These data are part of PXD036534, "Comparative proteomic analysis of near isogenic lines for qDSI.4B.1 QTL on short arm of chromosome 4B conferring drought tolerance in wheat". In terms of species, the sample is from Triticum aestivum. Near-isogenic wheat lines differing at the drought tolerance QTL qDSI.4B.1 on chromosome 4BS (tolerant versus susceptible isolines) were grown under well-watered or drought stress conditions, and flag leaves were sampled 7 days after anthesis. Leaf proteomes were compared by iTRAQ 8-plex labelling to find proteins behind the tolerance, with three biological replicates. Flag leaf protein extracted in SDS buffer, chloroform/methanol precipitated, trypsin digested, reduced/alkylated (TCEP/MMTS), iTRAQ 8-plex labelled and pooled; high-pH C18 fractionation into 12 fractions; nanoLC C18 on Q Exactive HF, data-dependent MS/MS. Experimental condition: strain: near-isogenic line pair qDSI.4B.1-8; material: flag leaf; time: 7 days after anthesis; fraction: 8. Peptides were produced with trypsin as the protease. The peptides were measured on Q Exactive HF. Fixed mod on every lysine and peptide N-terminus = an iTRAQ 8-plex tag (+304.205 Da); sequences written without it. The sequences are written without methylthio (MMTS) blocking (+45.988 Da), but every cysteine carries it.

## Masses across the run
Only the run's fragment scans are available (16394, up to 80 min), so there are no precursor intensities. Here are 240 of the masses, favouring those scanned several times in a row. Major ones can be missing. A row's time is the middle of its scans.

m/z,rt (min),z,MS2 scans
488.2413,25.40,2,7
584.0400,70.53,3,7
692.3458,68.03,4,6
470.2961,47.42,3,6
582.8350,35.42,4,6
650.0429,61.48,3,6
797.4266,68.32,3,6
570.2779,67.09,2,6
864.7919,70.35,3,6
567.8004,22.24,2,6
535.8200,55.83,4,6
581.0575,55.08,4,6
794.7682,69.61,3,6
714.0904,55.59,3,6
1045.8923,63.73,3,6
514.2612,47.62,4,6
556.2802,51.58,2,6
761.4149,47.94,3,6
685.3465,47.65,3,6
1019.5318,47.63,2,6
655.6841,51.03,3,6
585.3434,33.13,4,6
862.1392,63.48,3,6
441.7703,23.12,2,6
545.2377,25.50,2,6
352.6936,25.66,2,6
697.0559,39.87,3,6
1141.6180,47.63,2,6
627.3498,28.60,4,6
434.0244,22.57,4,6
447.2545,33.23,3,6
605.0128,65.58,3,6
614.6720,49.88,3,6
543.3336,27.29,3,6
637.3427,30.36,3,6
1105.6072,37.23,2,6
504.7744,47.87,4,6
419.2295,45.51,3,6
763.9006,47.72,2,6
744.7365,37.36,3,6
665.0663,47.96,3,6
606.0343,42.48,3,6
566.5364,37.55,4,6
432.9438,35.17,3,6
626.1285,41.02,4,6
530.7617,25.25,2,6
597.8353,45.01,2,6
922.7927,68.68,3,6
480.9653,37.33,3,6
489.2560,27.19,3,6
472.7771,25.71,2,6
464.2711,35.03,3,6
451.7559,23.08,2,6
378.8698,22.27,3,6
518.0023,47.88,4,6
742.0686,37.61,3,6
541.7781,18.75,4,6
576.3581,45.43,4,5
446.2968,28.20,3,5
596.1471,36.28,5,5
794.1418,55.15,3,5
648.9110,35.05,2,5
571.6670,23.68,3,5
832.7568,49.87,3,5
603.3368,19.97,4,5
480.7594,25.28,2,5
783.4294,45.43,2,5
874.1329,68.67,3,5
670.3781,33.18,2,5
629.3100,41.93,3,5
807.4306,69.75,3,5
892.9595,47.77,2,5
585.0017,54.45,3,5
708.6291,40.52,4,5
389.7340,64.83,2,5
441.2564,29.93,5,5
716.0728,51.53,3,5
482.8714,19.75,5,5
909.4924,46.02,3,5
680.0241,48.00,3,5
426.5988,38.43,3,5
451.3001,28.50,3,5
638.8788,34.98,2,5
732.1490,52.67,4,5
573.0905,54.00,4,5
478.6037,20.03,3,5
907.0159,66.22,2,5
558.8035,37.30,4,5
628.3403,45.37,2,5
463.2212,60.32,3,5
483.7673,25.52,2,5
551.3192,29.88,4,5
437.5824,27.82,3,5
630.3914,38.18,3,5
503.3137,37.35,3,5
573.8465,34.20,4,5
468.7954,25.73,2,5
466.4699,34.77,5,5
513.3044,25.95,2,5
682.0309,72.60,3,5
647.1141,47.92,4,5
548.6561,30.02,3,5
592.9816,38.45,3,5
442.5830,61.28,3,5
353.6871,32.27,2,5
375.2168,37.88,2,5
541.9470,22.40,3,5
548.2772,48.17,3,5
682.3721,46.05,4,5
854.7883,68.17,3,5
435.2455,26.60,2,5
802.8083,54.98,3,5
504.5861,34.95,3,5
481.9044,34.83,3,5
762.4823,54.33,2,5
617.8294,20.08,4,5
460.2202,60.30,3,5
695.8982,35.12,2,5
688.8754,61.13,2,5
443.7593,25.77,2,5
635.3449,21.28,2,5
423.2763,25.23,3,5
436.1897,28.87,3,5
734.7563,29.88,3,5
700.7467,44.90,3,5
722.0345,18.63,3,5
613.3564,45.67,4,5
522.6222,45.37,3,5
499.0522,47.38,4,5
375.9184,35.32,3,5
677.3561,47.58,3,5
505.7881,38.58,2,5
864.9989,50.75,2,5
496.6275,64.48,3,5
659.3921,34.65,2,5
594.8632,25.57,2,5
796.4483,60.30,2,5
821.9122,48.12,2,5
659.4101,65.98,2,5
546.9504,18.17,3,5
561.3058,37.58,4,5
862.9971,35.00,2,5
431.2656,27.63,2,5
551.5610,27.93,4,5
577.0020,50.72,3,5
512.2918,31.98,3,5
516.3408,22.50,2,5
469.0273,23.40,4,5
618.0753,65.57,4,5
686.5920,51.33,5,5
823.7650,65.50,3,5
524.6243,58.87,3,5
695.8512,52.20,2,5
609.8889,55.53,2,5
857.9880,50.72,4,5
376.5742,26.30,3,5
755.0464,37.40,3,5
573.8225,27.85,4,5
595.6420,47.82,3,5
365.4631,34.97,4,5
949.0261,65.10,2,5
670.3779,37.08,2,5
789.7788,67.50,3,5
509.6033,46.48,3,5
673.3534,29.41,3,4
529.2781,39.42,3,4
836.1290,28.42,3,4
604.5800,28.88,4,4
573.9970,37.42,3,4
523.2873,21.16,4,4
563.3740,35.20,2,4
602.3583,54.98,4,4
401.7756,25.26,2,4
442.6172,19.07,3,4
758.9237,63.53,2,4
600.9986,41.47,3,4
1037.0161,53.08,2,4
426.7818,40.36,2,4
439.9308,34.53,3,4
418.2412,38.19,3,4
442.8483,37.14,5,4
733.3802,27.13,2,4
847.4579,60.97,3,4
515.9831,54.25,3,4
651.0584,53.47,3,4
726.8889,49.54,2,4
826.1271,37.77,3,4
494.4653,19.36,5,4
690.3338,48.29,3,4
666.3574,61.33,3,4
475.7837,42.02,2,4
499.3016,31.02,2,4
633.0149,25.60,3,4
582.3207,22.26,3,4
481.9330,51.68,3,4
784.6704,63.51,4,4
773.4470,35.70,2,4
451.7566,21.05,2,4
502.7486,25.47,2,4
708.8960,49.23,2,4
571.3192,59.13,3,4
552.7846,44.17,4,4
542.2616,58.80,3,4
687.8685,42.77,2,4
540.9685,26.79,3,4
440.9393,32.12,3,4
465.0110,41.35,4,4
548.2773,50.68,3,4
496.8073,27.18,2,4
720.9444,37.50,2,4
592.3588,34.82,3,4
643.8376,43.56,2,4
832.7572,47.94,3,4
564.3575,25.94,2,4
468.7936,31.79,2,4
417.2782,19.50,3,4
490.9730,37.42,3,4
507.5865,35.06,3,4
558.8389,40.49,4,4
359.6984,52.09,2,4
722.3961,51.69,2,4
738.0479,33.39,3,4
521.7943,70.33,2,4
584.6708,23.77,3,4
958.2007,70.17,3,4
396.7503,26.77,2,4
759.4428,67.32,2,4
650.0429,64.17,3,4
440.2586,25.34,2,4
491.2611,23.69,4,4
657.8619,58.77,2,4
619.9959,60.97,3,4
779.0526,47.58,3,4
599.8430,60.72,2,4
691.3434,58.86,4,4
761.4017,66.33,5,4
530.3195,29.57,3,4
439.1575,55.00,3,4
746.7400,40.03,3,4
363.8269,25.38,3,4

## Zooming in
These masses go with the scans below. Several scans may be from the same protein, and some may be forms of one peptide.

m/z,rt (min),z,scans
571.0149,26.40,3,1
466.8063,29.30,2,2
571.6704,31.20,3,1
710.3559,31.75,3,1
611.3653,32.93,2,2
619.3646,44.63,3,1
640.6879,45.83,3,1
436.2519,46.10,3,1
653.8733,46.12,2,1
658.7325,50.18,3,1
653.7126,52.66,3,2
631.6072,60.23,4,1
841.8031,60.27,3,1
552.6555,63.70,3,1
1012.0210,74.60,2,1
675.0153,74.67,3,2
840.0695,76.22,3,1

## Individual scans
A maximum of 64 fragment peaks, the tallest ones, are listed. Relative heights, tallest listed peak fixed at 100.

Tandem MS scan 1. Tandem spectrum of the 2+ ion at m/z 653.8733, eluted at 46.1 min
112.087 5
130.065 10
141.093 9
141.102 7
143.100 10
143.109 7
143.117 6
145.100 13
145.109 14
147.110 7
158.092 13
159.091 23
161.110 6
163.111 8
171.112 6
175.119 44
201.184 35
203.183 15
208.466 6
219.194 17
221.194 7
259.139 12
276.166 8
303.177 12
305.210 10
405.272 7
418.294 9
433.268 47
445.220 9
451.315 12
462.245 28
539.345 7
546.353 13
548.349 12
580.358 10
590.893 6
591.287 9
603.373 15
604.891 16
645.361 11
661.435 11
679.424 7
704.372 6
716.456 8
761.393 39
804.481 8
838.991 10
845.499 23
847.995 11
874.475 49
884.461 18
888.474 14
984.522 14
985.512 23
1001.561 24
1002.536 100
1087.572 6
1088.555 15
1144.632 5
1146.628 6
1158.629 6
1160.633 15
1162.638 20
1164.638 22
Peptide candidates:
1. QLGLEWTR [secure]
Assignments:
112.087 5 imm. R-NH3
130.065 10 ?
141.093 9 ?
141.102 7 ?
143.100 10 ?
143.109 7 ?
143.117 6 ?
145.100 13 ?
145.109 14 ?
147.110 7 ?
158.092 13 y1-NH3
159.091 23 imm. W
161.110 6 ?
163.111 8 ?
171.112 6 ?
175.119 44 y1
201.184 35 ?
203.183 15 ?
208.466 6 ?
219.194 17 ?
221.194 7 ?
259.139 12 y2-NH3
276.166 8 y2
303.177 12 ?
305.210 10 cleaved tag
405.272 7 a1
418.294 9 ?
433.268 47 b1
445.220 9 y3-NH3
451.315 12 ?
462.245 28 y3
539.345 7 ?
546.353 13 b2
548.349 12 ?
580.358 10 ?
590.893 6 ?
591.287 9 y4
603.373 15 b3
604.891 16 ?
645.361 11 precursor-NH3++
661.435 11 ?
679.424 7 ?
704.372 6 y5
716.456 8 b4
761.393 39 y6
804.481 8 ?
838.991 10 ?
845.499 23 b5
847.995 11 ?
874.475 49 y7
884.461 18 ?
888.474 14 ?
984.522 14 ?
985.512 23 ?
1001.561 24 ?
1002.536 100 ?
1087.572 6 ?
1088.555 15 ?
1144.632 5 ?
1146.628 6 ?
1158.629 6 ?
1160.633 15 ?
1162.638 20 ?
1164.638 22 ?

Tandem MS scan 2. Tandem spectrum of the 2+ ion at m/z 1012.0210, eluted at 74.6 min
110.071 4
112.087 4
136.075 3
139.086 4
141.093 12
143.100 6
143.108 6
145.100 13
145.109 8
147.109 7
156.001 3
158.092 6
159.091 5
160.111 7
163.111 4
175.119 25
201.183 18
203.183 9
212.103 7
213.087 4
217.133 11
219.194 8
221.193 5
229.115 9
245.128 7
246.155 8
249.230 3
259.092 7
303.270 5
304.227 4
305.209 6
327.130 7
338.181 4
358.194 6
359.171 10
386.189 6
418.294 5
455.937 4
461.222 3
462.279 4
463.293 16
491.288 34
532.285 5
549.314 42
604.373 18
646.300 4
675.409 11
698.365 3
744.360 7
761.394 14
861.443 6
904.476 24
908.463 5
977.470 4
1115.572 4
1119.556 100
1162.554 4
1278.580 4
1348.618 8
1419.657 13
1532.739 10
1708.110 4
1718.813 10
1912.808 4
Peptide candidates:
1. WLAGGDPNFPDNLFR [secure]
Assignments:
110.071 4 ?
112.087 4 imm. R-NH3
136.075 3 ?
139.086 4 ?
141.093 12 ?
143.100 6 ?
143.108 6 ?
145.100 13 ?
145.109 8 ?
147.109 7 ?
156.001 3 ?
158.092 6 y1-NH3
159.091 5 imm. W
160.111 7 ?
163.111 4 ?
175.119 25 y1
201.183 18 ?
203.183 9 ?
212.103 7 PN internal
213.087 4 DP internal
217.133 11 FP-CO internal
219.194 8 ?
221.193 5 ?
229.115 9 ?
245.128 7 FP internal
246.155 8 ?
249.230 3 ?
259.092 7 ?
303.270 5 ?
304.227 4 ?
305.209 6 cleaved tag
327.130 7 DPN internal
338.181 4 ?
358.194 6 ?
359.171 10 PNF internal
386.189 6 ?
418.294 5 ?
455.937 4 ?
461.222 3 ?
462.279 4 ?
463.293 16 a1
491.288 34 b1
532.285 5 y4-NH3
549.314 42 y4
604.373 18 b2
646.300 4 y11++
675.409 11 b3
698.365 3 ?
744.360 7 y6-NH3
761.394 14 y6
861.443 6 ?
904.476 24 b6
908.463 5 y7
977.470 4 ?
1115.572 4 b8
1119.556 100 y9
1162.554 4 ?
1278.580 4 ?
1348.618 8 y12
1419.657 13 y13
1532.739 10 y14
1708.110 4 ?
1718.813 10 ?
1912.808 4 ?

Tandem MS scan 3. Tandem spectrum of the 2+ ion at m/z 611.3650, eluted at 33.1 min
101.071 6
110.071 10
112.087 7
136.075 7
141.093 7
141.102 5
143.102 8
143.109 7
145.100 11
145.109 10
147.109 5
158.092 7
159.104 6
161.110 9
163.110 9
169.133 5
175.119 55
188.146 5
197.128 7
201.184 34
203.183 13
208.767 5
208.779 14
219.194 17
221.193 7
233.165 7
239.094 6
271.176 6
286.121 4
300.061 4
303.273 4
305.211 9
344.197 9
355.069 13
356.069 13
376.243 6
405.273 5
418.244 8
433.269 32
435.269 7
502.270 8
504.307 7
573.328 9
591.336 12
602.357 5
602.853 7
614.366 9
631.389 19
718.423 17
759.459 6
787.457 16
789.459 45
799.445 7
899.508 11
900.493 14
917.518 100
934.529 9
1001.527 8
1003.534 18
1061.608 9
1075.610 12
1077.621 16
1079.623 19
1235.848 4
Peptide candidates:
1. QASPVFIR [secure]
Assignments:
101.071 6 imm. Q
110.071 10 ?
112.087 7 imm. R-NH3
136.075 7 ?
141.093 7 ?
141.102 5 ?
143.102 8 ?
143.109 7 ?
145.100 11 ?
145.109 10 ?
147.109 5 ?
158.092 7 y1-NH3
159.104 6 ?
161.110 9 ?
163.110 9 ?
169.133 5 PV-CO internal
175.119 55 y1
188.146 5 ?
197.128 7 PV internal
201.184 34 ?
203.183 13 ?
208.767 5 ?
208.779 14 ?
219.194 17 ?
221.193 7 ?
233.165 7 ?
239.094 6 ?
271.176 6 y2-NH3
286.121 4 ?
300.061 4 ?
303.273 4 ?
305.211 9 cleaved tag
344.197 9 PVF internal
355.069 13 ?
356.069 13 ?
376.243 6 ?
405.273 5 a1
418.244 8 y3-NH3
433.269 32 b1
435.269 7 y3
502.270 8 ?
504.307 7 b2
573.328 9 b3-H2O
591.336 12 b3
602.357 5 precursor-H2O++
602.853 7 precursor-NH3++
614.366 9 y5-NH3
631.389 19 y5
718.423 17 y6
759.459 6 a5
787.457 16 b5
789.459 45 y7
799.445 7 ?
899.508 11 ?
900.493 14 ?
917.518 100 ?
934.529 9 b6
1001.527 8 ?
1003.534 18 ?
1061.608 9 ?
1075.610 12 ?
1077.621 16 ?
1079.623 19 ?
1235.848 4 ?

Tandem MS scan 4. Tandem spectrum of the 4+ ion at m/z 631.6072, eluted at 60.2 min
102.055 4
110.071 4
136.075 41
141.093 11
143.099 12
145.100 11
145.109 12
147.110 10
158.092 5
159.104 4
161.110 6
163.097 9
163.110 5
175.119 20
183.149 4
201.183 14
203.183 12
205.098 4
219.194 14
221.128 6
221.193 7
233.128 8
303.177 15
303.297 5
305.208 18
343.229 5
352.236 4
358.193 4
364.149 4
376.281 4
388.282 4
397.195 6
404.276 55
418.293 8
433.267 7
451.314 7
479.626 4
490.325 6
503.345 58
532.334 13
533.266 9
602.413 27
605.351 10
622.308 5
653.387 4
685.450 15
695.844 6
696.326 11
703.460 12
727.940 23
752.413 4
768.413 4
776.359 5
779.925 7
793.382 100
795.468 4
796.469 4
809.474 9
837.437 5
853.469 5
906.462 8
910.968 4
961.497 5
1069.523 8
Peptide candidates:
1. VVVTFDGKYLPYTEQR [secure]
Assignments:
102.055 4 imm. E
110.071 4 ?
136.075 41 imm. Y
141.093 11 ?
143.099 12 ?
145.100 11 ?
145.109 12 ?
147.110 10 ?
158.092 5 y1-NH3
159.104 4 ?
161.110 6 ?
163.097 9 ?
163.110 5 ?
175.119 20 y1
183.149 4 ?
201.183 14 ?
203.183 12 ?
205.098 4 ?
219.194 14 ?
221.128 6 ?
221.193 7 ?
233.128 8 ?
303.177 15 y2
303.297 5 ?
305.208 18 cleaved tag
343.229 5 ?
352.236 4 ?
358.193 4 ?
364.149 4 TFD internal
376.281 4 a1
388.282 4 ?
397.195 6 y6++
404.276 55 b1
418.293 8 ?
433.267 7 ?
451.314 7 ?
479.626 4 ?
490.325 6 GK internal
503.345 58 b2
532.334 13 ?
533.266 9 y4
602.413 27 b3
605.351 10 DGK internal
622.308 5 ?
653.387 4 GKY internal
685.450 15 b4-H2O
695.844 6 ?
696.326 11 y5
703.460 12 b4
727.940 23 b8++
752.413 4 ?
768.413 4 DGKY internal
776.359 5 y6-NH3
779.925 7 y10++
793.382 100 y6
795.468 4 ?
796.469 4 ?
809.474 9 b9++
837.437 5 y11++
853.469 5 ?
906.462 8 y7
910.968 4 y12++
961.497 5 y13++
1069.523 8 y8

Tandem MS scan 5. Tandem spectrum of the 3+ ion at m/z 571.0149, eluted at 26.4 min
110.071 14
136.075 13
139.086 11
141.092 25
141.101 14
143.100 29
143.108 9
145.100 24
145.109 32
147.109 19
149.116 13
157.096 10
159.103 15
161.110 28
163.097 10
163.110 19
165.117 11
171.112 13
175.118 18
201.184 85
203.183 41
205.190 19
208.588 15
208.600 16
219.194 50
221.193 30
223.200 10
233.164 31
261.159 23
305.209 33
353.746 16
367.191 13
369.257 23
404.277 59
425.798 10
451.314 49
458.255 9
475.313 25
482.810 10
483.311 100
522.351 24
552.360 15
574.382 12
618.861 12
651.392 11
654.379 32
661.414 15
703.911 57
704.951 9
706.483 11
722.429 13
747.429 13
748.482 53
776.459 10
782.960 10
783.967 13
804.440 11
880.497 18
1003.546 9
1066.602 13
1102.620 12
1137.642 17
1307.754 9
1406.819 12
Peptide candidates:
1. VAVASSADRVK [secure]
Assignments:
110.071 14 ?
136.075 13 ?
139.086 11 ?
141.092 25 ?
141.101 14 ?
143.100 29 ?
143.108 9 ?
145.100 24 ?
145.109 32 ?
147.109 19 ?
149.116 13 ?
157.096 10 ?
159.103 15 ?
161.110 28 ?
163.097 10 ?
163.110 19 ?
165.117 11 ?
171.112 13 ?
175.118 18 ?
201.184 85 ?
203.183 41 ?
205.190 19 ?
208.588 15 ?
208.600 16 ?
219.194 50 ?
221.193 30 ?
223.200 10 ?
233.164 31 ?
261.159 23 ?
305.209 33 cleaved tag
353.746 16 y3++
367.191 13 ?
369.257 23 ?
404.277 59 b1
425.798 10 ?
451.314 49 y1
458.255 9 ?
475.313 25 b2
482.810 10 ?
483.311 100 ?
522.351 24 ?
552.360 15 ?
574.382 12 b3
618.861 12 y9++
651.392 11 ?
654.379 32 y10++
661.414 15 ?
703.911 57 ?
704.951 9 ?
706.483 11 y3
722.429 13 ?
747.429 13 ?
748.482 53 ?
776.459 10 ?
782.960 10 ?
783.967 13 ?
804.440 11 ?
880.497 18 ?
1003.546 9 ?
1066.602 13 y7
1102.620 12 ?
1137.642 17 y8
1307.754 9 y10
1406.819 12 ?

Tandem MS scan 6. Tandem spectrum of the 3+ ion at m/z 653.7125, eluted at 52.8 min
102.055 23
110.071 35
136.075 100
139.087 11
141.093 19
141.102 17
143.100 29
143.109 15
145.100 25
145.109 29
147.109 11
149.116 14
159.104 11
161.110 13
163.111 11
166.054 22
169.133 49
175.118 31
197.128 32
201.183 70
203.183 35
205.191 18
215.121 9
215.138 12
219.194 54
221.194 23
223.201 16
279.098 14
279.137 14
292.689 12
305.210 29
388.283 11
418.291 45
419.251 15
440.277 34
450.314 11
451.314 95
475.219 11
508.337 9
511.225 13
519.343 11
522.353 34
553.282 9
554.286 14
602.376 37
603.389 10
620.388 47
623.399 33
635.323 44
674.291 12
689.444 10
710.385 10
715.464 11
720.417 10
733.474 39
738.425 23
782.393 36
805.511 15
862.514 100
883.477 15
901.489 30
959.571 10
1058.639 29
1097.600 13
Peptide candidates:
1. LTTIEPVYDTAK [secure]
Assignments:
102.055 23 imm. E
110.071 35 ?
136.075 100 imm. Y
139.087 11 ?
141.093 19 ?
141.102 17 ?
143.100 29 ?
143.109 15 ?
145.100 25 ?
145.109 29 ?
147.109 11 ?
149.116 14 ?
159.104 11 ?
161.110 13 ?
163.111 11 ?
166.054 22 ?
169.133 49 PV-CO internal
175.118 31 ?
197.128 32 PV internal
201.183 70 ?
203.183 35 ?
205.191 18 ?
215.121 9 ?
215.138 12 TI internal
219.194 54 ?
221.194 23 ?
223.201 16 ?
279.098 14 YD internal
279.137 14 ?
292.689 12 ?
305.210 29 cleaved tag
388.283 11 ?
418.291 45 b1
419.251 15 ?
440.277 34 ?
450.314 11 ?
451.314 95 y1
475.219 11 PVYD internal
508.337 9 ?
511.225 13 ?
519.343 11 b2
522.353 34 y2
553.282 9 ?
554.286 14 ?
602.376 37 b3-H2O
603.389 10 ?
620.388 47 b3
623.399 33 y3
635.323 44 ?
674.291 12 ?
689.444 10 ?
710.385 10 ?
715.464 11 b4-H2O
720.417 10 y4-H2O
733.474 39 b4
738.425 23 y4
782.393 36 ?
805.511 15 ?
862.514 100 b5
883.477 15 y5-H2O
901.489 30 y5
959.571 10 b6
1058.639 29 b7
1097.600 13 y7

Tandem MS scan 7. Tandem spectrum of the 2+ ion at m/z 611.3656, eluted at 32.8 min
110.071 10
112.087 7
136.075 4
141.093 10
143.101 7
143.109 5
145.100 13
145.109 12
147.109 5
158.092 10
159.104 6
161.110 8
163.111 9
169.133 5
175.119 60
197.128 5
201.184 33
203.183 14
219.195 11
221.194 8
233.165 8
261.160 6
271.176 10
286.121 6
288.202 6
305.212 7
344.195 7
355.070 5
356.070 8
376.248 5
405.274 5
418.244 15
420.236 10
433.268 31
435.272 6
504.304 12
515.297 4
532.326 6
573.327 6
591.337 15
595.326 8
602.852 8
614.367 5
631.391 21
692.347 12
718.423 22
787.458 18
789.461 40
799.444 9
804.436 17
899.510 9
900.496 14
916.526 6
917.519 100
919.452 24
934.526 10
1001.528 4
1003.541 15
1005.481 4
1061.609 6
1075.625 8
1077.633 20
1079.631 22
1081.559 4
The same precursor as scan 3 and at about the same time. Shared peaks include scan 3's b3, b5, b6, y1, y3, y5, y6 and y7.
Peptide candidates:
1. QASPVFIR [secure]
Assignments:
110.071 10 ?
112.087 7 imm. R-NH3
136.075 4 ?
141.093 10 ?
143.101 7 ?
143.109 5 ?
145.100 13 ?
145.109 12 ?
147.109 5 ?
158.092 10 y1-NH3
159.104 6 ?
161.110 8 ?
163.111 9 ?
169.133 5 PV-CO internal
175.119 60 y1
197.128 5 PV internal
201.184 33 ?
203.183 14 ?
219.195 11 ?
221.194 8 ?
233.165 8 FI-CO internal
261.160 6 FI internal
271.176 10 y2-NH3
286.121 6 ?
288.202 6 y2
305.212 7 cleaved tag
344.195 7 PVF internal
355.070 5 ?
356.070 8 ?
376.248 5 ?
405.274 5 a1
418.244 15 y3-NH3
420.236 10 ?
433.268 31 b1
435.272 6 y3
504.304 12 b2
515.297 4 ?
532.326 6 ?
573.327 6 b3-H2O
591.337 15 b3
595.326 8 ?
602.852 8 precursor-NH3++
614.367 5 y5-NH3
631.391 21 y5
692.347 12 ?
718.423 22 y6
787.458 18 b5
789.461 40 y7
799.444 9 ?
804.436 17 ?
899.510 9 ?
900.496 14 ?
916.526 6 b6-H2O
917.519 100 ?
919.452 24 ?
934.526 10 b6
1001.528 4 ?
1003.541 15 ?
1005.481 4 ?
1061.609 6 ?
1075.625 8 ?
1077.633 20 ?
1079.631 22 ?
1081.559 4 ?

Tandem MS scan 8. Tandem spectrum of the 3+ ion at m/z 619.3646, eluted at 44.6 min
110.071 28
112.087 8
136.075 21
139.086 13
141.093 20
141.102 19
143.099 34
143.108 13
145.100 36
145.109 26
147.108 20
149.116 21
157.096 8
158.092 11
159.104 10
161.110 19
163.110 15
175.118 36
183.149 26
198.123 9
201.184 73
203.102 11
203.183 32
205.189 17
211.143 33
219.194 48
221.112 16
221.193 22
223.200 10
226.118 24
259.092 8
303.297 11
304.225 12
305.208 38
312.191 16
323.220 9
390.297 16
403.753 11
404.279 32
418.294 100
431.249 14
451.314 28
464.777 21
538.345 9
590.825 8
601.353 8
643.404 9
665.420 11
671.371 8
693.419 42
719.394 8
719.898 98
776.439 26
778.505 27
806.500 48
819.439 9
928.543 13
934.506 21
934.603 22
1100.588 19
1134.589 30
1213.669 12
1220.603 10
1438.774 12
Peptide candidates:
1. IPQIGDKFSSR [secure]
Assignments:
110.071 28 ?
112.087 8 imm. R-NH3
136.075 21 ?
139.086 13 ?
141.093 20 ?
141.102 19 ?
143.099 34 ?
143.108 13 ?
145.100 36 ?
145.109 26 ?
147.108 20 ?
149.116 21 ?
157.096 8 ?
158.092 11 y1-NH3
159.104 10 ?
161.110 19 ?
163.110 15 ?
175.118 36 y1
183.149 26 ?
198.123 9 ?
201.184 73 ?
203.102 11 ?
203.183 32 ?
205.189 17 ?
211.143 33 ?
219.194 48 ?
221.112 16 ?
221.193 22 ?
223.200 10 ?
226.118 24 ?
259.092 8 ?
303.297 11 ?
304.225 12 ?
305.208 38 cleaved tag
312.191 16 ?
323.220 9 ?
390.297 16 a1
403.753 11 ?
404.279 32 ?
418.294 100 b1
431.249 14 ?
451.314 28 ?
464.777 21 y5++
538.345 9 ?
590.825 8 ?
601.353 8 ?
643.404 9 b3
665.420 11 ?
671.371 8 y9++
693.419 42 ?
719.394 8 ?
719.898 98 y10++
776.439 26 ?
778.505 27 ?
806.500 48 ?
819.439 9 ?
928.543 13 b6
934.506 21 ?
934.603 22 ?
1100.588 19 y7
1134.589 30 ?
1213.669 12 y8
1220.603 10 ?
1438.774 12 y10

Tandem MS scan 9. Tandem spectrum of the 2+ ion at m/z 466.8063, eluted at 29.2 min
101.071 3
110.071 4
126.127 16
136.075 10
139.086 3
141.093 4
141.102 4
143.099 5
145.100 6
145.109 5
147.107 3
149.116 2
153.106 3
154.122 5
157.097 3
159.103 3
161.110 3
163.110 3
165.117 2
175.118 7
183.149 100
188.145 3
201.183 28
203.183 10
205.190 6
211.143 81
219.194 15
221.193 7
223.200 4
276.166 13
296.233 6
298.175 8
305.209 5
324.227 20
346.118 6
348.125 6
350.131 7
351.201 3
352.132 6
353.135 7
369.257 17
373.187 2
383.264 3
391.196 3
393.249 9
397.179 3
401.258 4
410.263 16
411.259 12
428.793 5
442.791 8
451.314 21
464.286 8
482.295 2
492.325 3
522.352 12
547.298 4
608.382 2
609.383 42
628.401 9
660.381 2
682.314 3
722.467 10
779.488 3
Peptide candidates: no peptide assigned

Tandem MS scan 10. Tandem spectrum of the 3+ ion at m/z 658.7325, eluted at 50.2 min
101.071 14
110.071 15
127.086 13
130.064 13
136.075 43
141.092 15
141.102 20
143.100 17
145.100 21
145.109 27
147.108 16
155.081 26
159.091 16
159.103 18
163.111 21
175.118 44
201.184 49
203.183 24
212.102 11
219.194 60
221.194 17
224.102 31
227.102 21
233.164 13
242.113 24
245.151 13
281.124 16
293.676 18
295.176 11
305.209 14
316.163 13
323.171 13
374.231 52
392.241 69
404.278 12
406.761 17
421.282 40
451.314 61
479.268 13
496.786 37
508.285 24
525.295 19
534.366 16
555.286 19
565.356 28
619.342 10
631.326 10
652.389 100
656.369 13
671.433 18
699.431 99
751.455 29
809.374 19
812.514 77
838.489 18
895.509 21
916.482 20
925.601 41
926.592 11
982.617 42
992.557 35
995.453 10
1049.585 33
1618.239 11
Peptide candidates:
1. SPPILLGPGSVSNK [secure]
Assignments:
101.071 14 ?
110.071 15 ?
127.086 13 GP-CO internal
130.064 13 ?
136.075 43 ?
141.092 15 ?
141.102 20 ?
143.100 17 ?
145.100 21 ?
145.109 27 ?
147.108 16 ?
155.081 26 GP internal
159.091 16 ?
159.103 18 ?
163.111 21 ?
175.118 44 ?
201.184 49 ?
203.183 24 ?
212.102 11 GPG internal
219.194 60 ?
221.194 17 ?
224.102 31 PGS-H2O internal
227.102 21 ?
233.164 13 ?
242.113 24 PGS internal
245.151 13 ?
281.124 16 ?
293.676 18 ?
295.176 11 ?
305.209 14 cleaved tag
316.163 13 ?
323.171 13 ?
374.231 52 ?
392.241 69 b1
404.278 12 ?
406.761 17 ?
421.282 40 ?
451.314 61 y1
479.268 13 ?
496.786 37 y7++
508.285 24 ?
525.295 19 y8++
534.366 16 ?
555.286 19 ?
565.356 28 y2
619.342 10 ?
631.326 10 ?
652.389 100 y3
656.369 13 ?
671.433 18 a4
699.431 99 b4
751.455 29 y4
809.374 19 ?
812.514 77 b5
838.489 18 y5
895.509 21 y6
916.482 20 ?
925.601 41 b6
926.592 11 ?
982.617 42 b7
992.557 35 y7
995.453 10 ?
1049.585 33 y8
1618.239 11 ?

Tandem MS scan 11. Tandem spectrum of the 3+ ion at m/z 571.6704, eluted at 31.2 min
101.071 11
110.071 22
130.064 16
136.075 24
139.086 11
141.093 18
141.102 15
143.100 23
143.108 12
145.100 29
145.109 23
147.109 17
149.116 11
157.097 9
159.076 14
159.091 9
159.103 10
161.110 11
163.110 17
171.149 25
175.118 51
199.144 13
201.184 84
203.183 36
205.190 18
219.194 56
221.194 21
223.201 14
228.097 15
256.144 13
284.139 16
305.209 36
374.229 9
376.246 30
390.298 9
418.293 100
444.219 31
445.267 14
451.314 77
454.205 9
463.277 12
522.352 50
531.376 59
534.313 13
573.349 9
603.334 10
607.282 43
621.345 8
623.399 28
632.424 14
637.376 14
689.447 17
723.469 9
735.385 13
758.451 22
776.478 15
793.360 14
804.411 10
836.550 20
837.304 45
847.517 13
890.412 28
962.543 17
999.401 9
Peptide candidates:
1. LITGSADQTAK [secure]
Assignments:
101.071 11 imm. Q
110.071 22 ?
130.064 16 ?
136.075 24 ?
139.086 11 ?
141.093 18 ?
141.102 15 ?
143.100 23 ?
143.108 12 ?
145.100 29 ?
145.109 23 ?
147.109 17 ?
149.116 11 ?
157.097 9 ?
159.076 14 ?
159.091 9 ?
159.103 10 ?
161.110 11 ?
163.110 17 ?
171.149 25 ?
175.118 51 ?
199.144 13 ?
201.184 84 ?
203.183 36 ?
205.190 18 ?
219.194 56 ?
221.194 21 ?
223.201 14 ?
228.097 15 ?
256.144 13 ?
284.139 16 ?
305.209 36 cleaved tag
374.229 9 ?
376.246 30 ?
390.298 9 a1
418.293 100 b1
444.219 31 ?
445.267 14 ?
451.314 77 y1
454.205 9 ?
463.277 12 ?
522.352 50 y2
531.376 59 b2
534.313 13 ?
573.349 9 ?
603.334 10 ?
607.282 43 ?
621.345 8 ?
623.399 28 y3
632.424 14 b3
637.376 14 ?
689.447 17 b4
723.469 9 ?
735.385 13 ?
758.451 22 ?
776.478 15 b5
793.360 14 ?
804.411 10 ?
836.550 20 ?
837.304 45 ?
847.517 13 b6
890.412 28 ?
962.543 17 b7
999.401 9 ?
Probable second peptide in the scan: ASASNSPWYGPDR (3+), giving y1 175.118, y4 444.219, b2 463.277, b3 534.313, y5 607.282, b4 621.345, b5 735.385, y6 793.360, y7 890.412

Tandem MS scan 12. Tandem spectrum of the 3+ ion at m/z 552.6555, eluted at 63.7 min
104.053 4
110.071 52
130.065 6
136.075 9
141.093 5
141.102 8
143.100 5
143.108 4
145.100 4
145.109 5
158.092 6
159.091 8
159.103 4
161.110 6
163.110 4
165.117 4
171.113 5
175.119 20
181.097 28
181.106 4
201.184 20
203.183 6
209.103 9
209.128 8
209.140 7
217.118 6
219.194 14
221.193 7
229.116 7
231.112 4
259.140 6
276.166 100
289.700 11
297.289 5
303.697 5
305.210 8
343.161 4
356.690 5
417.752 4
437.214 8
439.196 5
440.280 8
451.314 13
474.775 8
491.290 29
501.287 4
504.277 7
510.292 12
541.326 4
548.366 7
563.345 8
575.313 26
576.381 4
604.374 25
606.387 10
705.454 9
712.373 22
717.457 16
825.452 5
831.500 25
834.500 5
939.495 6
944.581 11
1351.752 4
Peptide candidates:
1. WLLNIHAIDTR [secure]
Assignments:
104.053 4 ?
110.071 52 imm. H
130.065 6 ?
136.075 9 ?
141.093 5 ?
141.102 8 ?
143.100 5 ?
143.108 4 ?
145.100 4 ?
145.109 5 ?
158.092 6 y1-NH3
159.091 8 imm. W
159.103 4 ?
161.110 6 ?
163.110 4 ?
165.117 4 ?
171.113 5 ?
175.119 20 y1
181.097 28 ?
181.106 4 ?
201.184 20 ?
203.183 6 ?
209.103 9 HA internal
209.128 8 ?
209.140 7 ?
217.118 6 ?
219.194 14 ?
221.193 7 ?
229.116 7 ID internal
231.112 4 ?
259.140 6 y2-NH3
276.166 100 y2
289.700 11 ?
297.289 5 ?
303.697 5 ?
305.210 8 cleaved tag
343.161 4 ?
356.690 5 y6++
417.752 4 ?
437.214 8 HAID internal
439.196 5 ?
440.280 8 ?
451.314 13 ?
474.775 8 ?
491.290 29 b1
501.287 4 ?
504.277 7 y4
510.292 12 ?
541.326 4 b6++
548.366 7 ?
563.345 8 ?
575.313 26 y5
576.381 4 a2
604.374 25 b2
606.387 10 ?
705.454 9 ?
712.373 22 y6
717.457 16 b3
825.452 5 y7
831.500 25 b4
834.500 5 ?
939.495 6 y8
944.581 11 b5
1351.752 4 ?

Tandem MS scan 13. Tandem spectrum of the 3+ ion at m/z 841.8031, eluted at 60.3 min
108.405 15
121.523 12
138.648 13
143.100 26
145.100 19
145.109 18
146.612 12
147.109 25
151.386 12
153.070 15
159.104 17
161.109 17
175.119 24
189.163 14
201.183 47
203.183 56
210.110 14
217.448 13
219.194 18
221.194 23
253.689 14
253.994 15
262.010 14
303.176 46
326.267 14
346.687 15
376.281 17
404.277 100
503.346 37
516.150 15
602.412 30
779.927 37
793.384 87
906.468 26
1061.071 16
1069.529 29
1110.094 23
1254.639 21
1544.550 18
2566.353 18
Same neutral mass as scan 4, in a different charge state and at about the same time. The peaks in common include scan 4's b2, b3, y1, y2, y6, y7, y8 and y10++.
Peptide candidates:
1. VVVTFDGKYLPYTEQR [secure]
Assignments:
108.405 15 ?
121.523 12 ?
138.648 13 ?
143.100 26 ?
145.100 19 ?
145.109 18 ?
146.612 12 ?
147.109 25 ?
151.386 12 ?
153.070 15 ?
159.104 17 ?
161.109 17 ?
175.119 24 y1
189.163 14 ?
201.183 47 ?
203.183 56 ?
210.110 14 ?
217.448 13 ?
219.194 18 ?
221.194 23 ?
253.689 14 ?
253.994 15 ?
262.010 14 ?
303.176 46 y2
326.267 14 ?
346.687 15 ?
376.281 17 a1
404.277 100 b1
503.346 37 b2
516.150 15 ?
602.412 30 b3
779.927 37 y10++
793.384 87 y6
906.468 26 y7
1061.071 16 ?
1069.529 29 y8
1110.094 23 ?
1254.639 21 ?
1544.550 18 ?
2566.353 18 ?

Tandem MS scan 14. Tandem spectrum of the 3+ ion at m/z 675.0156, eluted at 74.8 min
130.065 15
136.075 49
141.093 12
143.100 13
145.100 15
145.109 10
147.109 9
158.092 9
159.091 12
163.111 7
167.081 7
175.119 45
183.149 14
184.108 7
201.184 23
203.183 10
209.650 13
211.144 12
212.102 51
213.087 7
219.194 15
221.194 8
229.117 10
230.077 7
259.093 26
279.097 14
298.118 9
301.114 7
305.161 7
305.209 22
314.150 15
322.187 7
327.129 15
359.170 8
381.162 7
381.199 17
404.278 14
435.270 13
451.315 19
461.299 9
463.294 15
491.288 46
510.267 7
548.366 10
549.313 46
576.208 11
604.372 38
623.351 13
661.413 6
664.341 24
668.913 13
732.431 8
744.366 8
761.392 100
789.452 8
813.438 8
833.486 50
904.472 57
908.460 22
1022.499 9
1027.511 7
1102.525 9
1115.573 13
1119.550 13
The same neutral mass as scan 2, at another charge and at about the same time. The peaks in common include scan 2's b2, b6, b8, y1, y4, y6, y7 and y9.
Peptide candidates:
1. WLAGGDPNFPDNLFR [secure]
Assignments:
130.065 15 ?
136.075 49 ?
141.093 12 ?
143.100 13 ?
145.100 15 ?
145.109 10 ?
147.109 9 ?
158.092 9 y1-NH3
159.091 12 imm. W
163.111 7 ?
167.081 7 ?
175.119 45 y1
183.149 14 ?
184.108 7 PN-CO internal
201.184 23 ?
203.183 10 ?
209.650 13 ?
211.144 12 ?
212.102 51 PN internal
213.087 7 DP internal
219.194 15 ?
221.194 8 ?
229.117 10 ?
230.077 7 DN internal
259.093 26 ?
279.097 14 ?
298.118 9 ?
301.114 7 AGGD internal
305.161 7 y2-NH3
305.209 22 cleaved tag
314.150 15 ?
322.187 7 y2
327.129 15 DPN internal
359.170 8 PNF internal
381.162 7 ?
381.199 17 y6++
404.278 14 ?
435.270 13 y3
451.315 19 ?
461.299 9 ?
463.294 15 a1
491.288 46 b1
510.267 7 ?
548.366 10 ?
549.313 46 y4
576.208 11 ?
604.372 38 b2
623.351 13 ?
661.413 6 ?
664.341 24 y5
668.913 13 ?
732.431 8 b4
744.366 8 y6-NH3
761.392 100 y6
789.452 8 b5
813.438 8 ?
833.486 50 ?
904.472 57 b6
908.460 22 y7
1022.499 9 y8
1027.511 7 ?
1102.525 9 y9-NH3
1115.573 13 b8
1119.550 13 y9

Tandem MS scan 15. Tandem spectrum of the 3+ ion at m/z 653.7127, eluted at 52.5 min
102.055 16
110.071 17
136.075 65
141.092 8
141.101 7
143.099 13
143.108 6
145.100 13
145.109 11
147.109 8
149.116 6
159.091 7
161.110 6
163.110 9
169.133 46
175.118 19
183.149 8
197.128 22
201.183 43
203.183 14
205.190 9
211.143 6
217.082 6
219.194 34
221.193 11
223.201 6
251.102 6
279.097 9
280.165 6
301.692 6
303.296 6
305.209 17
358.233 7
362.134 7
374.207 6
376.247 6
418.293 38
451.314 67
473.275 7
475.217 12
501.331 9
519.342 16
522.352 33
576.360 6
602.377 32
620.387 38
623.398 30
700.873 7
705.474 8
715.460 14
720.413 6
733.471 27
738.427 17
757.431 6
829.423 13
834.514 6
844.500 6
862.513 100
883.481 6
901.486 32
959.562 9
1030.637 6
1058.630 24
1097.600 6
Same precursor as scan 6 and at about the same time. The peaks in common include that scan's b6, b7, y1, y2, y3, y4, y5 and y7.
Peptide candidates:
1. LTTIEPVYDTAK [secure]
Assignments:
102.055 16 imm. E
110.071 17 ?
136.075 65 imm. Y
141.092 8 ?
141.101 7 ?
143.099 13 ?
143.108 6 ?
145.100 13 ?
145.109 11 ?
147.109 8 ?
149.116 6 ?
159.091 7 ?
161.110 6 ?
163.110 9 ?
169.133 46 PV-CO internal
175.118 19 ?
183.149 8 ?
197.128 22 PV internal
201.183 43 ?
203.183 14 ?
205.190 9 ?
211.143 6 ?
217.082 6 DT internal
219.194 34 ?
221.193 11 ?
223.201 6 ?
251.102 6 YD-CO internal
279.097 9 YD internal
280.165 6 ?
301.692 6 ?
303.296 6 ?
305.209 17 cleaved tag
358.233 7 ?
362.134 7 ?
374.207 6 ?
376.247 6 ?
418.293 38 b1
451.314 67 y1
473.275 7 ?
475.217 12 PVYD internal
501.331 9 b2-H2O
519.342 16 b2
522.352 33 y2
576.360 6 ?
602.377 32 b3-H2O
620.387 38 b3
623.398 30 y3
700.873 7 ?
705.474 8 a4
715.460 14 b4-H2O
720.413 6 y4-H2O
733.471 27 b4
738.427 17 y4
757.431 6 ?
829.423 13 ?
834.514 6 a5
844.500 6 b5-H2O
862.513 100 b5
883.481 6 y5-H2O
901.486 32 y5
959.562 9 b6
1030.637 6 a7
1058.630 24 b7
1097.600 6 y7

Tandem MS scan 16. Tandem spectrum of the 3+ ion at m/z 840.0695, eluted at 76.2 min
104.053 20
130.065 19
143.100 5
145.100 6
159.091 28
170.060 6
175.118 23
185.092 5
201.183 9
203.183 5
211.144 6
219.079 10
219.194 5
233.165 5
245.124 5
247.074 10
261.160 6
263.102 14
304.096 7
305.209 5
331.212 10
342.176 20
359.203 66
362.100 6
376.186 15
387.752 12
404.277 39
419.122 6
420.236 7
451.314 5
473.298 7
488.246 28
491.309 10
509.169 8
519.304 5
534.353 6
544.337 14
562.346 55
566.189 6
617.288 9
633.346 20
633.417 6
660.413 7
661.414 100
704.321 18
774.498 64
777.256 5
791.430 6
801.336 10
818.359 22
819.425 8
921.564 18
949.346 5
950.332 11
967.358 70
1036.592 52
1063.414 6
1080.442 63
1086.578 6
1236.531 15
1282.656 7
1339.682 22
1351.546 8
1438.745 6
Peptide candidates:
1. VSAVLFDMDGVLCNSEEPSR [secure]
Assignments:
104.053 20 imm. M
130.065 19 ?
143.100 5 ?
145.100 6 ?
159.091 28 ?
170.060 6 ?
175.118 23 y1
185.092 5 PS internal
201.183 9 ?
203.183 5 ?
211.144 6 ?
219.079 10 DM-CO internal
219.194 5 ?
233.165 5 LF-CO internal
245.124 5 y2-NH3
247.074 10 DM internal
261.160 6 LF internal
263.102 14 FD internal
304.096 7 MDG internal
305.209 5 cleaved tag
331.212 10 ?
342.176 20 y3-NH3
359.203 66 y3
362.100 6 DMD internal
376.186 15 LFD internal
387.752 12 ?
404.277 39 b1
419.122 6 DMDG internal
420.236 7 ?
451.314 5 ?
473.298 7 b2-H2O
488.246 28 y4
491.309 10 b2
509.169 8 FDMD internal
519.304 5 ?
534.353 6 a3
544.337 14 b3-H2O
562.346 55 b3
566.189 6 ?
617.288 9 y5
633.346 20 ?
633.417 6 a4
660.413 7 ?
661.414 100 b4
704.321 18 y6
774.498 64 b5
777.256 5 ?
791.430 6 ?
801.336 10 y7-NH3
818.359 22 y7
819.425 8 ?
921.564 18 b6
949.346 5 y8-H2O
950.332 11 y8-NH3
967.358 70 y8
1036.592 52 b7
1063.414 6 y9-NH3
1080.442 63 y9
1086.578 6 ?
1236.531 15 y11
1282.656 7 b9
1339.682 22 b10
1351.546 8 y12
1438.745 6 b11

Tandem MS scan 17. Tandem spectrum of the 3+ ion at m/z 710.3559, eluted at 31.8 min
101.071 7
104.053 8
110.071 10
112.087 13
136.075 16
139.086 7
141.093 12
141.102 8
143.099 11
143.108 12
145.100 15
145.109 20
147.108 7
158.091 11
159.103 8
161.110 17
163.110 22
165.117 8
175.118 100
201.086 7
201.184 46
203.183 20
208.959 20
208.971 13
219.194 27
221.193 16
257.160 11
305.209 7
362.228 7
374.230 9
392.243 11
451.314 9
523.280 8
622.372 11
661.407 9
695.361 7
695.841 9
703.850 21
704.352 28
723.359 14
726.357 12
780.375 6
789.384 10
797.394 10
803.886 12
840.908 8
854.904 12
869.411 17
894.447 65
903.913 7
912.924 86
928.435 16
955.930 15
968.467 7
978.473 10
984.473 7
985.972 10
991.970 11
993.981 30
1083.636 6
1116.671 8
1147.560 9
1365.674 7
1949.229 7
Peptide candidates:
1. SMAENQNRPASSMFVR [secure]
Assignments:
101.071 7 imm. Q
104.053 8 imm. M
110.071 10 ?
112.087 13 imm. R-NH3
136.075 16 ?
139.086 7 ?
141.093 12 ?
141.102 8 ?
143.099 11 ?
143.108 12 ?
145.100 15 ?
145.109 20 ?
147.108 7 ?
158.091 11 y1-NH3
159.103 8 ?
161.110 17 ?
163.110 22 ?
165.117 8 ?
175.118 100 y1
201.086 7 ?
201.184 46 ?
203.183 20 ?
208.959 20 ?
208.971 13 ?
219.194 27 ?
221.193 16 ?
257.160 11 y2-NH3
305.209 7 cleaved tag
362.228 7 ?
374.230 9 ?
392.243 11 b1
451.314 9 ?
523.280 8 b2
622.372 11 ?
661.407 9 ?
695.361 7 ?
695.841 9 ?
703.850 21 y12++
704.352 28 precursor-H2O+++
723.359 14 b4
726.357 12 y6
780.375 6 y7-NH3
789.384 10 b12++
797.394 10 y7
803.886 12 y14++
840.908 8 ?
854.904 12 b13++
869.411 17 y15++
894.447 65 y8
903.913 7 ?
912.924 86 ?
928.435 16 b14++
955.930 15 ?
968.467 7 ?
978.473 10 ?
984.473 7 ?
985.972 10 ?
991.970 11 ?
993.981 30 ?
1083.636 6 ?
1116.671 8 ?
1147.560 9 y10-NH3
1365.674 7 ?
1949.229 7 ?

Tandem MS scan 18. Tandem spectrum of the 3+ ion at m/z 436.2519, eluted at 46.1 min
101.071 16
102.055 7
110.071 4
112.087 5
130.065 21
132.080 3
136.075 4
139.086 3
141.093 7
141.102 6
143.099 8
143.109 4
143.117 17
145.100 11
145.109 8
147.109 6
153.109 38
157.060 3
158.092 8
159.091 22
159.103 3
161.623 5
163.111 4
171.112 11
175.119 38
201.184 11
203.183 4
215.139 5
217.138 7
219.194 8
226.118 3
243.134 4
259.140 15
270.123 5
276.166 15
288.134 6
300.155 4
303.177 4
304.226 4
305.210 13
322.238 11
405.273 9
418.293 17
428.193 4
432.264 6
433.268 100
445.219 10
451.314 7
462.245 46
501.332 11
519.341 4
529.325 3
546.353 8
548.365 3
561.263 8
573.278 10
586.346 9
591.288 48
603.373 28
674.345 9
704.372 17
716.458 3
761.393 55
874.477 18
The same neutral mass as scan 1, in a different charge state and at about the same time. Shared peaks include that scan's b4, y1, y2, y3, y4, y5, y6 and y7.
Peptide candidates:
1. QLGLEWTR [secure]
Assignments:
101.071 16 imm. Q
102.055 7 imm. E
110.071 4 ?
112.087 5 imm. R-NH3
130.065 21 ?
132.080 3 ?
136.075 4 ?
139.086 3 ?
141.093 7 ?
141.102 6 ?
143.099 8 ?
143.109 4 ?
143.117 17 LG-CO internal
145.100 11 ?
145.109 8 ?
147.109 6 ?
153.109 38 ?
157.060 3 ?
158.092 8 y1-NH3
159.091 22 imm. W
159.103 3 ?
161.623 5 ?
163.111 4 ?
171.112 11 LG internal
175.119 38 y1
201.184 11 ?
203.183 4 ?
215.139 5 LE-CO internal
217.138 7 ?
219.194 8 ?
226.118 3 ?
243.134 4 LE internal
259.140 15 y2-NH3
270.123 5 WT-H2O internal
276.166 15 y2
288.134 6 WT internal
300.155 4 GLE internal
303.177 4 ?
304.226 4 ?
305.210 13 cleaved tag
322.238 11 ?
405.273 9 a1
418.293 17 ?
428.193 4 ?
432.264 6 ?
433.268 100 b1
445.219 10 y3-NH3
451.314 7 ?
462.245 46 y3
501.332 11 ?
519.341 4 ?
529.325 3 b2-NH3
546.353 8 b2
548.365 3 ?
561.263 8 ?
573.278 10 y4-H2O
586.346 9 b3-NH3
591.288 48 y4
603.373 28 b3
674.345 9 ?
704.372 17 y5
716.458 3 b4
761.393 55 y6
874.477 18 y7

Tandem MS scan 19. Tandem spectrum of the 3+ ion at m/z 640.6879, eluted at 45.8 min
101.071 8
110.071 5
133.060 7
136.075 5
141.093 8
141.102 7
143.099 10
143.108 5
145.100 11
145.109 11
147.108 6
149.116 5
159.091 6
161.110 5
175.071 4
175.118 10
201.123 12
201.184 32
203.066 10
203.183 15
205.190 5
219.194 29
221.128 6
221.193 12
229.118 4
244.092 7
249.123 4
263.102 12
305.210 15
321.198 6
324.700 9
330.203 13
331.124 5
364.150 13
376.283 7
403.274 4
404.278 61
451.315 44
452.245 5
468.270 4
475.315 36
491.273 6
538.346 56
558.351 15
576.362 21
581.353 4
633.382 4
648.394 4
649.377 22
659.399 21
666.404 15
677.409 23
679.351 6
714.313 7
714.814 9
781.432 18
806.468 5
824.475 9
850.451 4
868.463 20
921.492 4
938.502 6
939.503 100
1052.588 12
Peptide candidates:
1. VATTFDLSDQSK [secure]
Assignments:
101.071 8 imm. Q
110.071 5 ?
133.060 7 ?
136.075 5 ?
141.093 8 ?
141.102 7 ?
143.099 10 ?
143.108 5 ?
145.100 11 ?
145.109 11 ?
147.108 6 ?
149.116 5 ?
159.091 6 ?
161.110 5 ?
175.071 4 SD-CO internal
175.118 10 ?
201.123 12 LS internal
201.184 32 ?
203.066 10 SD internal
203.183 15 ?
205.190 5 ?
219.194 29 ?
221.128 6 TF-CO internal
221.193 12 ?
229.118 4 DL internal
244.092 7 DQ internal
249.123 4 TF internal
263.102 12 FD internal
305.210 15 cleaved tag
321.198 6 ?
324.700 9 y3-H2O++
330.203 13 ?
331.124 5 SDQ internal
364.150 13 TFD internal
376.283 7 a1
403.274 4 ?
404.278 61 b1
451.315 44 y1
452.245 5 ?
468.270 4 ?
475.315 36 b2
491.273 6 y6++
538.346 56 y2
558.351 15 b3-H2O
576.362 21 b3
581.353 4 ?
633.382 4 ?
648.394 4 y3-H2O
649.377 22 y3-NH3
659.399 21 b4-H2O
666.404 15 y3
677.409 23 b4
679.351 6 ?
714.313 7 ?
714.814 9 ?
781.432 18 y4
806.468 5 b5-H2O
824.475 9 b5
850.451 4 y5-H2O
868.463 20 y5
921.492 4 b6-H2O
938.502 6 ?
939.503 100 b6
1052.588 12 b7

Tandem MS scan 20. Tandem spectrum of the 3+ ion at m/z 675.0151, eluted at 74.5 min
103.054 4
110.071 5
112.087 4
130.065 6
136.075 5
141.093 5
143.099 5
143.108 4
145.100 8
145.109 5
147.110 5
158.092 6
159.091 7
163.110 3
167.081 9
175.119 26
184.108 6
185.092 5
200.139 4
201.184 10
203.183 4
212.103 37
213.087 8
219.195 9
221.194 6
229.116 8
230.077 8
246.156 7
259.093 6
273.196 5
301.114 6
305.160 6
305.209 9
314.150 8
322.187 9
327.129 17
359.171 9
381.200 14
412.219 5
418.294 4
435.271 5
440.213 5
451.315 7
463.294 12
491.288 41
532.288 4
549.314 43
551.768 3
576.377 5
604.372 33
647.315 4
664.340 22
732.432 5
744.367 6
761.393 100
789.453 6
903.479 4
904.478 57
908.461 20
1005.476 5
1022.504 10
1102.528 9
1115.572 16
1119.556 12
The same precursor as scan 14 and at about the same time. Shared peaks include scan 14's y3, y4, y5, y6, y6++, y7, y8 and y9.
Peptide candidates:
1. WLAGGDPNFPDNLFR [secure]
Assignments:
103.054 4 ?
110.071 5 ?
112.087 4 imm. R-NH3
130.065 6 ?
136.075 5 ?
141.093 5 ?
143.099 5 ?
143.108 4 ?
145.100 8 ?
145.109 5 ?
147.110 5 ?
158.092 6 y1-NH3
159.091 7 imm. W
163.110 3 ?
167.081 9 ?
175.119 26 y1
184.108 6 PN-CO internal
185.092 5 DP-CO internal
200.139 4 ?
201.184 10 ?
203.183 4 ?
212.103 37 PN internal
213.087 8 DP internal
219.195 9 ?
221.194 6 ?
229.116 8 ?
230.077 8 DN internal
246.156 7 ?
259.093 6 ?
273.196 5 ?
301.114 6 AGGD internal
305.160 6 y2-NH3
305.209 9 ?
314.150 8 ?
322.187 9 y2
327.129 17 DPN internal
359.171 9 PNF internal
381.200 14 y6++
412.219 5 ?
418.294 4 ?
435.271 5 y3
440.213 5 PDNL internal
451.315 7 ?
463.294 12 a1
491.288 41 b1
532.288 4 y4-NH3
549.314 43 y4
551.768 3 y9-NH3++
576.377 5 a2
604.372 33 b2
647.315 4 y5-NH3
664.340 22 y5
732.432 5 b4
744.367 6 y6-NH3
761.393 100 y6
789.453 6 b5
903.479 4 ?
904.478 57 b6
908.461 20 y7
1005.476 5 y8-NH3
1022.504 10 y8
1102.528 9 y9-NH3
1115.572 16 b8
1119.556 12 y9

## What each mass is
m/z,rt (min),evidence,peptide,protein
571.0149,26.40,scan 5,VAVASSADRVK,Thioredoxin domain-containing protein (A0A3B6JIP4)
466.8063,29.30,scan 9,unknown,-
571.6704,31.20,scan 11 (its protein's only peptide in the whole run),LITGSADQTAK,Eukaryotic translation initiation factor 3 subunit I (A0A7H4LPB9) (rests on one peptide)
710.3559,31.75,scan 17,SMAENQNRPASSMFVR,DNA-directed RNA polymerase subunit beta (A0A341W6K0)
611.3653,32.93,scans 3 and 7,QASPVFIR,Thioredoxin domain-containing protein (A0A3B6JIP4)
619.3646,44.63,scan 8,IPQIGDKFSSR,DNA-directed RNA polymerase subunit beta (A0A341W6K0)
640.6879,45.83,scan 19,VATTFDLSDQSK,"Outer envelope pore protein 24, chloroplastic (A0A9R1L424)"
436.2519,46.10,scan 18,QLGLEWTR,"Outer envelope pore protein 24, chloroplastic (A0A9R1L424)"
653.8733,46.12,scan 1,QLGLEWTR,"Outer envelope pore protein 24, chloroplastic (A0A9R1L424)"
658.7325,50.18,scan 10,SPPILLGPGSVSNK,Stress up-regulated Nod 19 protein (A0A3B6RIK4)
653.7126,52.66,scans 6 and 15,LTTIEPVYDTAK,"Outer envelope pore protein 24, chloroplastic (A0A9R1L424)"
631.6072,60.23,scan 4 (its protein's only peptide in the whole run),VVVTFDGKYLPYTEQR,Cyanate lyase C-terminal domain-containing protein (A0A3B5XY56) (rests on one peptide)
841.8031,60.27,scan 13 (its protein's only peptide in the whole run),VVVTFDGKYLPYTEQR,Cyanate lyase C-terminal domain-containing protein (A0A3B5XY56) (rests on one peptide)
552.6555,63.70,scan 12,WLLNIHAIDTR,Stress up-regulated Nod 19 protein (A0A3B6RIK4)
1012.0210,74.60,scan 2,WLAGGDPNFPDNLFR,Thioredoxin domain-containing protein (A0A3B6JIP4)
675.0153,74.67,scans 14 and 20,WLAGGDPNFPDNLFR,Thioredoxin domain-containing protein (A0A3B6JIP4)
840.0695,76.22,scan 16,VSAVLFDMDGVLCNSEEPSR,Thioredoxin domain-containing protein (A0A3B6JIP4)

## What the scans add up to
- Scans 1, 6, 15, 18 and 19: 3 peptides of Outer envelope pore protein 24, chloroplastic (CFC21_081276, A0A9R1L424). These scans cover residues 162-173, 200-207 and 217-228 of its 242 residues.
- Scans 2, 3, 5, 7, 14, 16 and 20: 4 peptides of Thioredoxin domain-containing protein (LOC123097659, A0A3B6JIP4). These scans cover residues 193-212, 298-308, 390-397 and 919-933 of its 1199 residues.
- Scans 8 and 17: 2 peptides of DNA-directed RNA polymerase subunit beta (LOC123122719, A0A341W6K0). These scans cover residues 263-278 and 966-976 of its 1221 residues.
- Scans 10 and 12: 2 peptides of Stress up-regulated Nod 19 protein (LOC123152047, A0A3B6RIK4). These scans cover residues 39-52 and 165-175 of its 424 residues.